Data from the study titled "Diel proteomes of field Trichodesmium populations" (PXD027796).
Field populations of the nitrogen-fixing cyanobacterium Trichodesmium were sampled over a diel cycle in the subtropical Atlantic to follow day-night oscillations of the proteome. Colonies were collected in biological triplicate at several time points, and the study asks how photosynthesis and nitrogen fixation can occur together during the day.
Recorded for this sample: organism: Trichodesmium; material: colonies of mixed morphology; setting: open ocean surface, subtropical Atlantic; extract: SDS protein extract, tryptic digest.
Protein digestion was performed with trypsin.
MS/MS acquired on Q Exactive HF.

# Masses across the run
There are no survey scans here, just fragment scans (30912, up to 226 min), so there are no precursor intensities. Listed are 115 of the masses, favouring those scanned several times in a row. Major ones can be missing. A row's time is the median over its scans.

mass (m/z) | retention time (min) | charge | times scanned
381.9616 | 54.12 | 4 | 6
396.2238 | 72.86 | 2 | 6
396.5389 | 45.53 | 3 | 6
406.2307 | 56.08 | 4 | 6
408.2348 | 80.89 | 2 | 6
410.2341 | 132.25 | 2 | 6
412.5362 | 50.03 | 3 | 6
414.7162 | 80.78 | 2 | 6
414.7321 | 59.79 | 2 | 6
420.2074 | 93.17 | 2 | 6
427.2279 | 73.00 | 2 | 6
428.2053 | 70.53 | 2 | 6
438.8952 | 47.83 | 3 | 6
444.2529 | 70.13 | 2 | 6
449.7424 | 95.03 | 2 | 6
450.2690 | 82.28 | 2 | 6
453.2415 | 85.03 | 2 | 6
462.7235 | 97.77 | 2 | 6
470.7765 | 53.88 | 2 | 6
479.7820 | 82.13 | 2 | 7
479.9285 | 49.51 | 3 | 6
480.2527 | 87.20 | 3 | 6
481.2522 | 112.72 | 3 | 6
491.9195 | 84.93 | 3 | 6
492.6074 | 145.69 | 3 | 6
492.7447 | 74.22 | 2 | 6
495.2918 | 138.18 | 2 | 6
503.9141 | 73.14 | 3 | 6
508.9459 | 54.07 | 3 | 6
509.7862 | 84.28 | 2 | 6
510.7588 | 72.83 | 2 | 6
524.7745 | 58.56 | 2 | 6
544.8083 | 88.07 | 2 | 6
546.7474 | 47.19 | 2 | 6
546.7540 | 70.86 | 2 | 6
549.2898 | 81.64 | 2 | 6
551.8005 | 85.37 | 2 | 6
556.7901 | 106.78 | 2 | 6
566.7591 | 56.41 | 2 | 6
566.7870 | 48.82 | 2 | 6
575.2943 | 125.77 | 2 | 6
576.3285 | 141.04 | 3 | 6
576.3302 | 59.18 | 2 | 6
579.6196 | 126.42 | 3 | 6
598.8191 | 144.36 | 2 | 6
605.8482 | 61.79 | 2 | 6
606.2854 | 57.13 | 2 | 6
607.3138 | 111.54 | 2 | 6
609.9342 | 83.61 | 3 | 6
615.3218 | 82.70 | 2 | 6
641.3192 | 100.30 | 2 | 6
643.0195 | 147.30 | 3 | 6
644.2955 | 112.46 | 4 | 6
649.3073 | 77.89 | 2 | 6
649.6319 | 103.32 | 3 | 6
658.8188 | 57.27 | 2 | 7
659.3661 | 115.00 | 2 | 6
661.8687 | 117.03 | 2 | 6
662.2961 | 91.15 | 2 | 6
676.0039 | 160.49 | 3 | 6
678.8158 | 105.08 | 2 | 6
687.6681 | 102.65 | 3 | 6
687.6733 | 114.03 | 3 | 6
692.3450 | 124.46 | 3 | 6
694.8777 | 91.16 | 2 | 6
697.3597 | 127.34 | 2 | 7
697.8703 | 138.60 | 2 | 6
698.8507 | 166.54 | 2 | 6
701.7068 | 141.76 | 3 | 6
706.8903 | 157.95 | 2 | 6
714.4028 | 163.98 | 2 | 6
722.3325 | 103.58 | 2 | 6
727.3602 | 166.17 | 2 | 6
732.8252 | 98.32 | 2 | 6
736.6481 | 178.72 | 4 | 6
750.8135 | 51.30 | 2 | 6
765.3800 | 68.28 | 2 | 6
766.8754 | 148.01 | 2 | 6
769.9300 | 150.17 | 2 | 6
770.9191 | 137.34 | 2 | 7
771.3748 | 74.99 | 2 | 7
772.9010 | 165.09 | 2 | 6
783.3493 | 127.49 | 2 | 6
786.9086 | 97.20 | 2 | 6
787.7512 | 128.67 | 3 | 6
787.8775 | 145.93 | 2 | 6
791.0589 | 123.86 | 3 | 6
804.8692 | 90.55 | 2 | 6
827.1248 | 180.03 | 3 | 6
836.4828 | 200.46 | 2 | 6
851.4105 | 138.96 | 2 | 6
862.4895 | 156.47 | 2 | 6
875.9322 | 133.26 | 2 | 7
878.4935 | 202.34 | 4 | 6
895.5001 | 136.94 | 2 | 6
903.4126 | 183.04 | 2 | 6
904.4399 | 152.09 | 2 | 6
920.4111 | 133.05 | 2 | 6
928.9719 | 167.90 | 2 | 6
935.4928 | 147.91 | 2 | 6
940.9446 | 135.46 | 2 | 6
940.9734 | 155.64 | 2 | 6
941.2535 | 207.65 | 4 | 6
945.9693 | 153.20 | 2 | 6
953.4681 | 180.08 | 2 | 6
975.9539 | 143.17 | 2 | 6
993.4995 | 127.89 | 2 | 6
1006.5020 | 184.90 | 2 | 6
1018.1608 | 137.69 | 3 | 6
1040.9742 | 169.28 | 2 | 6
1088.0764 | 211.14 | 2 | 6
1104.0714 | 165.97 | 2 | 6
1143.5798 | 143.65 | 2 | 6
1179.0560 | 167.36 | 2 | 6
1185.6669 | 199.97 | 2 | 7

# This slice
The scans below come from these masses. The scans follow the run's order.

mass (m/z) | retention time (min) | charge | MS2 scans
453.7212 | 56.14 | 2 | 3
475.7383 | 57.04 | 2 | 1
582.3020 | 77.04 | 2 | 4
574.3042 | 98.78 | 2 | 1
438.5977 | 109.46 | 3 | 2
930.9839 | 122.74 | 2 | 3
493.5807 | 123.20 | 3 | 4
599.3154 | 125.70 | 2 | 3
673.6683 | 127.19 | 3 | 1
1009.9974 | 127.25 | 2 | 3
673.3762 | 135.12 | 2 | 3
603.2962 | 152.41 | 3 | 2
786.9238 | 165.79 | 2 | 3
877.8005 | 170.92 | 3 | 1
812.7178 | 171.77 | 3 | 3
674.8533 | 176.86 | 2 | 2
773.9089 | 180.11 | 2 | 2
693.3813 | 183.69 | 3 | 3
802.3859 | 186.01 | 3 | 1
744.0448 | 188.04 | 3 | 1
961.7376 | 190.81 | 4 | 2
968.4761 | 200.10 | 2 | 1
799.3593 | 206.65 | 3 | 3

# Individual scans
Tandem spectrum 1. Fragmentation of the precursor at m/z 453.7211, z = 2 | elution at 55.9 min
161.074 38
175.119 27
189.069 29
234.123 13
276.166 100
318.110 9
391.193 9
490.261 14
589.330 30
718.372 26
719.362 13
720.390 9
Peak annotations:
175.119 → y1 +R
276.166 → y2 +T
391.193 → y3 +D
490.261 → y4 +V
589.330 → y5 +V
718.372 → y6 +E
189.069 → b2 +GM
318.110 → b3 +E
161.074 → a2
Call: GMEVVDTR [99%]

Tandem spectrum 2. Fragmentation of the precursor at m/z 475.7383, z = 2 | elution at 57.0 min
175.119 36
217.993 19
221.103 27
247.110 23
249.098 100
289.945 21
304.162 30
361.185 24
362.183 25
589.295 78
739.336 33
Peak annotations:
175.119 → y1 +R
304.162 → y2 +E
361.185 → y3 +G
589.295 → y5 +ID
249.098 → b2 +[Gln->pyro-Glu]-QH
362.183 → b3 +I
221.103 → a2
Call: [Gln->pyro-Glu]-QHIIDGER [99%]

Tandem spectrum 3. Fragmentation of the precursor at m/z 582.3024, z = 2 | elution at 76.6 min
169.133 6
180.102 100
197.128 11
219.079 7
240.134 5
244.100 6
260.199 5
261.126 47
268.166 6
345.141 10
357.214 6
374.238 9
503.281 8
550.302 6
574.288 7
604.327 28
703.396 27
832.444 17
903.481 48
Peak annotations:
260.199 → y2 +LK
374.238 → y3 +N
503.281 → y4 +E
604.327 → y5 +T
703.396 → y6 +V
832.444 → y7 +E
903.481 → y8 +A
261.126 → b2 +IM[Oxidation]
357.214 → y3-NH3
197.128 → b2-CH4SO
268.166 → b3-CH4SO
550.302 → precursor-CH4SO++
219.079 → internal M[Oxidation]A
345.141 → internal TEN
Call: IM[Oxidation]AEVTENLK [99%]

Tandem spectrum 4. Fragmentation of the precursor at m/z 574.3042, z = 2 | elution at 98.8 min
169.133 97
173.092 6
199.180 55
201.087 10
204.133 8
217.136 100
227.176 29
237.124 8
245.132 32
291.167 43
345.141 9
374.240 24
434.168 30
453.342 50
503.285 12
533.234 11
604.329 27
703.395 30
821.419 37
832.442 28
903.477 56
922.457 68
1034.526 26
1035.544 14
Against scan 3, the neutral mass is about 16.00 Da lighter. Recurring here: scan 3's y3, y4, y5, y6, y7 and y8. Moved by the same mass: that scan's b2 to 245.132.
Peak annotations:
374.240 → y3 +NLK
503.285 → y4 +E
604.329 → y5 +T
703.395 → y6 +V
832.442 → y7 +E
903.477 → y8 +A
1034.526 → y9 +M
245.132 → b2 +IM
217.136 → a2
173.092 → internal AE-CO
201.087 → internal AE
345.141 → internal TEN
Call: IMAEVTENLK [99%]

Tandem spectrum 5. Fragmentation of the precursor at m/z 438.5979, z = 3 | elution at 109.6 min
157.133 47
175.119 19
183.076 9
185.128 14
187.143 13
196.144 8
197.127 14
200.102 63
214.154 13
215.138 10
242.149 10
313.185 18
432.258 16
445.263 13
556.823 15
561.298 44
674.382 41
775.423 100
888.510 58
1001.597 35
Peak annotations:
175.119 → y1 +R
432.258 → y3 +KE
561.298 → y4 +E
674.382 → y5 +I
775.423 → y6 +T
888.510 → y7 +L
1001.597 → y8 +L
185.128 → b2 +LA
313.185 → b3 +Q
556.823 → y9-NH3++
157.133 → a2
187.143 → internal LT-CO
197.127 → internal LT-H2O
200.102 → internal AQ
214.154 → internal QL-CO
215.138 → internal LT
242.149 → internal QL
Call: LAQLLTIEKER [99%]

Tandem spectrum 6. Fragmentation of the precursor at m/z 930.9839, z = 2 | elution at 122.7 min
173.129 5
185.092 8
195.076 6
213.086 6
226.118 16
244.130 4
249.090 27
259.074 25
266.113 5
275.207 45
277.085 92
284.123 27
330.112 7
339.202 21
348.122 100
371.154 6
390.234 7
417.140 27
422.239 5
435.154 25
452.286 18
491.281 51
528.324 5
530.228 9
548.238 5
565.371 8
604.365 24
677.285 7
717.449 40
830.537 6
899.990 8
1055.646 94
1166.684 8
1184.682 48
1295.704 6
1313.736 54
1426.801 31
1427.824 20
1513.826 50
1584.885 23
Peak annotations:
275.207 → y2 +KK
390.234 → y3 +D
491.281 → y4 +T
604.365 → y5 +I
717.449 → y6 +L
830.537 → y7 +I
1055.646 → y9 +PQ
528.324 → y9++
1184.682 → y10 +E
1313.736 → y11 +E
1426.801 → y12 +L
1584.885 → y14 +AS
277.085 → b2 +M[Oxidation]E
348.122 → b3 +A
435.154 → b4 +S
548.238 → b5 +L
677.285 → b6 +E
1166.684 → y10-H2O
1295.704 → y11-H2O
213.086 → b2-CH4SO
259.074 → b2-H2O
284.123 → b3-CH4SO
330.112 → b3-H2O
371.154 → b4-CH4SO
417.140 → b4-H2O
530.228 → b5-H2O
249.090 → a2
226.118 → internal PQ
244.130 → internal DK
339.202 → internal PQI
452.286 → internal PQIL
565.371 → internal PQILI
Call: M[Oxidation]EASLEEPQILITDKK [99%]

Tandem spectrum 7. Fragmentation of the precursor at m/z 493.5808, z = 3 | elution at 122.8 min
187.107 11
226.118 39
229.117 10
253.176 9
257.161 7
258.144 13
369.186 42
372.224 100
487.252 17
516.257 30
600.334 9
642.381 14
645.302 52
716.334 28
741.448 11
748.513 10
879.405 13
Peak annotations: none
Call: no reliable match

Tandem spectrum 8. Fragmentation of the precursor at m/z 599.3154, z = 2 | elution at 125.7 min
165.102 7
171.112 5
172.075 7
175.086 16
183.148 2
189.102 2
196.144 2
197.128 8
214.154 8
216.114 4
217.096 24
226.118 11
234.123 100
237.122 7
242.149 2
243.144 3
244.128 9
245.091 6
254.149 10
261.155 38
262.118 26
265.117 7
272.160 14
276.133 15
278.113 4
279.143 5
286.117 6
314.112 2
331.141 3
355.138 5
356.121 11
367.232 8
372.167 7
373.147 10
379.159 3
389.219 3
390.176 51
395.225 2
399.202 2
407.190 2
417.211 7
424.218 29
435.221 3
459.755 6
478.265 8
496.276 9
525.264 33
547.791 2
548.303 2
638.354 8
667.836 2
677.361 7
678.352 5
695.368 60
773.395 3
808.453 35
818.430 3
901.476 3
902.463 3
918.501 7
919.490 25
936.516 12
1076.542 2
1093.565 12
Peak annotations:
261.155 → y2 +NK
424.218 → y3 +Y
525.264 → y4 +T
638.354 → y5 +L
695.368 → y6 +G
808.453 → y7 +I
936.516 → y8 +Q
262.118 → b2 +NF
390.176 → b3 +Q
243.144 → y2-H2O
244.128 → y2-NH3
407.190 → y3-NH3
677.361 → y6-H2O
918.501 → y8-H2O
919.490 → y8-NH3
459.755 → y8-H2O++
245.091 → b2-NH3
372.167 → b3-H2O
373.147 → b3-NH3
234.123 → a2
171.112 → internal IG
214.154 → internal QI-CO
237.122 → internal TY-CO
242.149 → internal QI
254.149 → internal GLT-H2O
265.117 → internal TY
272.160 → internal GLT
276.133 → internal FQ
278.113 → internal YN
379.159 → internal TYN
389.219 → internal FQI
435.221 → internal GLTY
Call: NFQIGLTYNK [99%]

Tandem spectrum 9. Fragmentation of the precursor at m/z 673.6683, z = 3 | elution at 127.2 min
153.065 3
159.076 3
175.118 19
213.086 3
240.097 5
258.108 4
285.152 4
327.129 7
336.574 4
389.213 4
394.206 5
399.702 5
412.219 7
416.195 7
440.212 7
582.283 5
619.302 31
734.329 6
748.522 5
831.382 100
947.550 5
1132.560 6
Peak annotations:
175.118 → y1 +R
389.213 → y3 +VD
619.302 → y5 +TE
734.329 → y6 +D
831.382 → y7 +P
416.195 → y7++
258.108 → b2 +EQ
240.097 → b2-H2O
327.129 → b3-H2O
440.212 → b4-H2O
159.076 → internal TG
213.086 → internal PD
Call: EQSISITGASTLPDTEVDR [90%]

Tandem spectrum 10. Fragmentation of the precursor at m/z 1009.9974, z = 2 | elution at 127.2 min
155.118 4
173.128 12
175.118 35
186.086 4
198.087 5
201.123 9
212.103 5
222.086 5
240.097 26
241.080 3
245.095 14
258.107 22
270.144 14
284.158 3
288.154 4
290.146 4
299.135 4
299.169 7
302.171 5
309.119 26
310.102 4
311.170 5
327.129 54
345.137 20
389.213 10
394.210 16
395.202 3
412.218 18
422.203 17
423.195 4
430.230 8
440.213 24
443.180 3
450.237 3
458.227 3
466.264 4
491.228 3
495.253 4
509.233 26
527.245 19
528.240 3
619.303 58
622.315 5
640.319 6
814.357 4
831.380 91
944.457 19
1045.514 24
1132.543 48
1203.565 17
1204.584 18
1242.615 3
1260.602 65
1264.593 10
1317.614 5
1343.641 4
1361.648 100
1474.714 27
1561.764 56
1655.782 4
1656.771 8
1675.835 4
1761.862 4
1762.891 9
The same neutral mass as scan 9, in a different charge state and at about the same time. Recurring here: that scan's b2, y1, y3, y5 and y7.
Peak annotations:
175.118 → y1 +R
290.146 → y2 +D
389.213 → y3 +V
619.303 → y5 +TE
831.380 → y7 +PD
944.457 → y8 +L
1045.514 → y9 +T
1132.543 → y10 +S
1203.565 → y11 +A
1260.602 → y12 +G
1361.648 → y13 +T
1474.714 → y14 +I
1561.764 → y15 +S
1761.862 → y17 +SI
258.107 → b2 +EQ
345.137 → b3 +S
458.227 → b4 +I
814.357 → y7-NH3
1343.641 → y13-H2O
240.097 → b2-H2O
241.080 → b2-NH3
327.129 → b3-H2O
440.213 → b4-H2O
527.245 → b5-H2O
640.319 → b6-H2O
430.230 → a4
173.128 → internal SI-CO
201.123 → internal SI
270.144 → internal SIS-H2O
284.158 → internal SIT-H2O
288.154 → internal SIS
302.171 → internal SIT
Call: EQSISITGASTLPDTEVDR [99%]

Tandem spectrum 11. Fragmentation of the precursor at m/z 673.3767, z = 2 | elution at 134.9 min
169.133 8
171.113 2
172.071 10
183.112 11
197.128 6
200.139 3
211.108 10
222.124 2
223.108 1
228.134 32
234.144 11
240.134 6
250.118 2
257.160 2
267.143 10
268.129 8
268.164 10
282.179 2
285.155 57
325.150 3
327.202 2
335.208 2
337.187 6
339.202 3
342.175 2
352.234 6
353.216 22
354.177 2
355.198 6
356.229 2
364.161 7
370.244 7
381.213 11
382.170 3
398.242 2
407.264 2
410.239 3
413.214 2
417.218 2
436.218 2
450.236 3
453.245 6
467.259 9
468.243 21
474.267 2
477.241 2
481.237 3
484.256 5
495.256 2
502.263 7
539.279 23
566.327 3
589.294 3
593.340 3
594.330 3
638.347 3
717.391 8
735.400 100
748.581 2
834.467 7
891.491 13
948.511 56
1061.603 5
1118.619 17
Peak annotations: none
Call: unassigned

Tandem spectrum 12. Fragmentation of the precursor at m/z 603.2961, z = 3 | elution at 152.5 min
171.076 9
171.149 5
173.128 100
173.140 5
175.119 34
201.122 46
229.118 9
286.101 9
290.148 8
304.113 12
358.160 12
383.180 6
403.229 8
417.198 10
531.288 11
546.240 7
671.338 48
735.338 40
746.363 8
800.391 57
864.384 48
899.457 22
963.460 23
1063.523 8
Peak annotations:
175.119 → y1 +R
290.148 → y2 +D
403.229 → y3 +I
531.288 → y4 +Q
735.338 → y6 +GM[Oxidation]
864.384 → y7 +E
963.460 → y8 +V
201.122 → b2 +SL
746.363 → b7
800.391 → y7-CH4SO
899.457 → y8-CH4SO
173.128 → a2
229.118 → internal DL
286.101 → internal STD-H2O
304.113 → internal STD
358.160 → internal DLE
417.198 → internal LSTD
Call: SLSTDLEVVEGM[Oxidation]QIDR [99%]

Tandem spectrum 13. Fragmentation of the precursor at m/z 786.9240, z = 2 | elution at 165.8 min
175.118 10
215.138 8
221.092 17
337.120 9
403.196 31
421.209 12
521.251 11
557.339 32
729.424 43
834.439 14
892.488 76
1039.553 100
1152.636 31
Peak annotations:
175.118 → y1 +R
557.339 → y5
729.424 → y7 +TA
892.488 → y8 +Y
1039.553 → y9 +F
1152.636 → y10 +I
221.092 → b2 +YG
421.209 → b4 +VT
403.196 → b4-H2O
215.138 → internal TI
Call: YGVTIFYTAPTAIR [99%]

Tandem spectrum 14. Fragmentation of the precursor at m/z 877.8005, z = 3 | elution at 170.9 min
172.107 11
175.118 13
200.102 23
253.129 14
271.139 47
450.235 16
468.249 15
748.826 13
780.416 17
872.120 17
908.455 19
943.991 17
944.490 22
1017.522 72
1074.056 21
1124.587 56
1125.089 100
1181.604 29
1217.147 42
Peak annotations:
175.118 → y1 +R
943.991 → y17++
1017.522 → y18++ +F
1074.056 → y19++ +L
1124.587 → y20++ +T
200.102 → b2 +QA
271.139 → b3 +A
253.129 → b3-H2O
468.249 → b5-NH3
172.107 → a2
872.120 → precursor-NH3+++
944.490 → y17++ isotope
1125.089 → y20++ isotope
Call: QAAITLFAEQPELIR[Methyl]PGGNAYTTR [10%]; or QAAITLFAE[Methyl]QPELIRPGGNAYTTR [10%]; or QAAITLFAEQPE[Methyl]LIRPGGNAYTTR [10%]

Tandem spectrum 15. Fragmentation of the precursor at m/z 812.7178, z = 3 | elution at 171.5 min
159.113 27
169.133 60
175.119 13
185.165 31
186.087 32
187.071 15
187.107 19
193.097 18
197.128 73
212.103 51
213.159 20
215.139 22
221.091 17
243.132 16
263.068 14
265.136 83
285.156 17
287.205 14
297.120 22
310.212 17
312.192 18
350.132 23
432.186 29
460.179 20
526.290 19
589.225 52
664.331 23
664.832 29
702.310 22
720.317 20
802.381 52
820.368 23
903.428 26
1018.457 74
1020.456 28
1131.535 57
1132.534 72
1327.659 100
Peak annotations: none
Call: no reliable match

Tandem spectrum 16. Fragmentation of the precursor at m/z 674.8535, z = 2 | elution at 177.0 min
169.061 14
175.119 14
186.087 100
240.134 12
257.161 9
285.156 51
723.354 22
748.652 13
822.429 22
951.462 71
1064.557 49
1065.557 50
Peak annotations:
175.119 → y1 +R
723.354 → y5
822.429 → y6 +V
951.462 → y7 +E
1064.557 → y8 +L
186.087 → b2 +AN
285.156 → b3 +V
169.061 → b2-NH3
257.161 → a3
1065.557 → y8 isotope
Call: ANVLEVSQFWR [99%]

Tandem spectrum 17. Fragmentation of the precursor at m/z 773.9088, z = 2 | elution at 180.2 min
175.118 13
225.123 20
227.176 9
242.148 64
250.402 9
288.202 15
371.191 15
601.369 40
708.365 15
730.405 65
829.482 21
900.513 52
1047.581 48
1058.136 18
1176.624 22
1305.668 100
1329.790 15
Peak annotations:
175.118 → y1 +R
288.202 → y2 +L
601.369 → y5 +LAE
730.405 → y6 +E
829.482 → y7 +V
900.513 → y8 +A
1047.581 → y9 +F
1176.624 → y10 +E
1305.668 → y11 +E
242.148 → b2 +LQ
371.191 → b3 +E
708.365 → y12-H2O++
225.123 → b2-NH3
Call: LQEEFAVELAELR [99%]

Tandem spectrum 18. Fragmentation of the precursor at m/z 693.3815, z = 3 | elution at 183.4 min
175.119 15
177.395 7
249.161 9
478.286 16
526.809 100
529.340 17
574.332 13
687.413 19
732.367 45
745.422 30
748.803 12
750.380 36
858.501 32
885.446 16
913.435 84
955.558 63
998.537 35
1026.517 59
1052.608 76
Peak annotations:
175.119 → y1 +R
529.340 → y4 +LQI
745.422 → y6 +TD
858.501 → y7 +L
955.558 → y8 +P
478.286 → y8++
1052.608 → y9 +P
526.809 → y9++
750.380 → b6
913.435 → b7 +Y
1026.517 → b8 +L
732.367 → b6-H2O
885.446 → a7
Call: RYETLSYLPPLTDLQIR [99%]

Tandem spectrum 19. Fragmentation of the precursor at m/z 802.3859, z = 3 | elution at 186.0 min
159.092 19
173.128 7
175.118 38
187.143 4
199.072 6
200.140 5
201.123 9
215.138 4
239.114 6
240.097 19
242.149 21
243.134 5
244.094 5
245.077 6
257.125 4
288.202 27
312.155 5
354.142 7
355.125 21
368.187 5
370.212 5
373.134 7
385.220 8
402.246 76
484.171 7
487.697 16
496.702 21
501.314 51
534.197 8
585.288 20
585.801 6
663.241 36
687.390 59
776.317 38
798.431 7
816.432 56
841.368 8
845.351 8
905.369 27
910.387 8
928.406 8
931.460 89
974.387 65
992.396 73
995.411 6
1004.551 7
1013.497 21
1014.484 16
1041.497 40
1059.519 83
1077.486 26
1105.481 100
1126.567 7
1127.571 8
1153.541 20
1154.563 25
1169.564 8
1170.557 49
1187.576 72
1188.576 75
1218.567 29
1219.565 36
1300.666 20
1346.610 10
Peak annotations: none
Call: unidentified

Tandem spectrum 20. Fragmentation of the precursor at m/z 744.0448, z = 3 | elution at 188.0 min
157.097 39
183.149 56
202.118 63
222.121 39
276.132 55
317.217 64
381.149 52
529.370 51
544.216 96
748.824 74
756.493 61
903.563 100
Peak annotations:
317.217 → y3 +GLK
529.370 → y5 +LV
756.493 → y7 +QV
903.563 → y8 +F
381.149 → b3 +HQD
544.216 → b4 +Y
157.097 → internal VG
276.132 → internal FQ
Call: HQDYPGSNNGSGLFQVLVGLK [90%]

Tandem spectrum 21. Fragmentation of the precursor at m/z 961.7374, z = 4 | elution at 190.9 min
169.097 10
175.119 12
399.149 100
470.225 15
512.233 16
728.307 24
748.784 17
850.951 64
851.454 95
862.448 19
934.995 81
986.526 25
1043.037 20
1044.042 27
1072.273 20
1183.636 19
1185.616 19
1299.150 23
Peak annotations: none
Call: none found

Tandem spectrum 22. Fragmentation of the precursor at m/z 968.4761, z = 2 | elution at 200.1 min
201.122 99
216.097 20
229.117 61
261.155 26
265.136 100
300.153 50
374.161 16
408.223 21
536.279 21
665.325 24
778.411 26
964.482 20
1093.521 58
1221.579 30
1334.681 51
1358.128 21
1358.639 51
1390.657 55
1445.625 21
Peak annotations:
261.155 → y2 +NK
408.223 → y3 +F
536.279 → y4 +Q
665.325 → y5 +E
778.411 → y6 +L
964.482 → y7 +W
1093.521 → y8 +E
1221.579 → y9 +Q
1334.681 → y10 +I
229.117 → b2 +DI
300.153 → b3 +A
201.122 → a2
216.097 → internal SQ
Call: DIASSQIQEWLEQFNK [99%]

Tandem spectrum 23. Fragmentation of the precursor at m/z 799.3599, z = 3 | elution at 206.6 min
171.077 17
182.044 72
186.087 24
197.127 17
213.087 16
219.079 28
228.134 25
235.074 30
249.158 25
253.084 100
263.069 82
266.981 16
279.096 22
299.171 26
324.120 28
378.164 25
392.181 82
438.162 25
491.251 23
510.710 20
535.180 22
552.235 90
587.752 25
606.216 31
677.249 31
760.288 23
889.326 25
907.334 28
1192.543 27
Peak annotations:
253.084 → y2 +M[Oxidation]S
324.120 → y3 +A
438.162 → y4 +N
263.069 → b2 +DM[Oxidation]
535.180 → b5 +SGQ
606.216 → b6 +A
677.249 → b7 +A
907.334 → b9 +TE
760.288 → b8-H2O
889.326 → b9-H2O
235.074 → a2
186.087 → internal GQ
219.079 → internal AM[Oxidation]
228.134 → internal IN
279.096 → internal DY
299.171 → internal INA
378.164 → internal DYV
392.181 → internal YLD
491.251 → internal LDYV
Call: DM[Oxidation]SGQAATELTAYLDYVINAM[Oxidation]S [90%]

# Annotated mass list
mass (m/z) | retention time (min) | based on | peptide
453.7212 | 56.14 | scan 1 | GMEVVDTR
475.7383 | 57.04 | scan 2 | [Gln->pyro-Glu]-QHIIDGER
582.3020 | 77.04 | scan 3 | IM[Oxidation]AEVTENLK
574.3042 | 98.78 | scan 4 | IMAEVTENLK
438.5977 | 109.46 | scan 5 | LAQLLTIEKER
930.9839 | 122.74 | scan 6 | M[Oxidation]EASLEEPQILITDKK
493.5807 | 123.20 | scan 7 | unknown
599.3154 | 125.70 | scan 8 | NFQIGLTYNK
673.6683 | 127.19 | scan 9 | EQSISITGASTLPDTEVDR
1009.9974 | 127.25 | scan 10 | EQSISITGASTLPDTEVDR
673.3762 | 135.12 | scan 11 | unknown
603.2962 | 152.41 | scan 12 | SLSTDLEVVEGM[Oxidation]QIDR
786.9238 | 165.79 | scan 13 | YGVTIFYTAPTAIR
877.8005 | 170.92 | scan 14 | QAAITLFAEQPELIR[Methyl]PGGNAYTTR (only a guess)
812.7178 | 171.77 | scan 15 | unknown
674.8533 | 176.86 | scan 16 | ANVLEVSQFWR
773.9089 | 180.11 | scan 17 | LQEEFAVELAELR
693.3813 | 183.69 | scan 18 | RYETLSYLPPLTDLQIR
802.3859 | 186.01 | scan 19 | unknown
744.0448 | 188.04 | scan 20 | HQDYPGSNNGSGLFQVLVGLK
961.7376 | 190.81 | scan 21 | unknown
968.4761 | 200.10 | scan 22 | DIASSQIQEWLEQFNK
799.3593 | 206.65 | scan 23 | DM[Oxidation]SGQAATELTAYLDYVINAM[Oxidation]S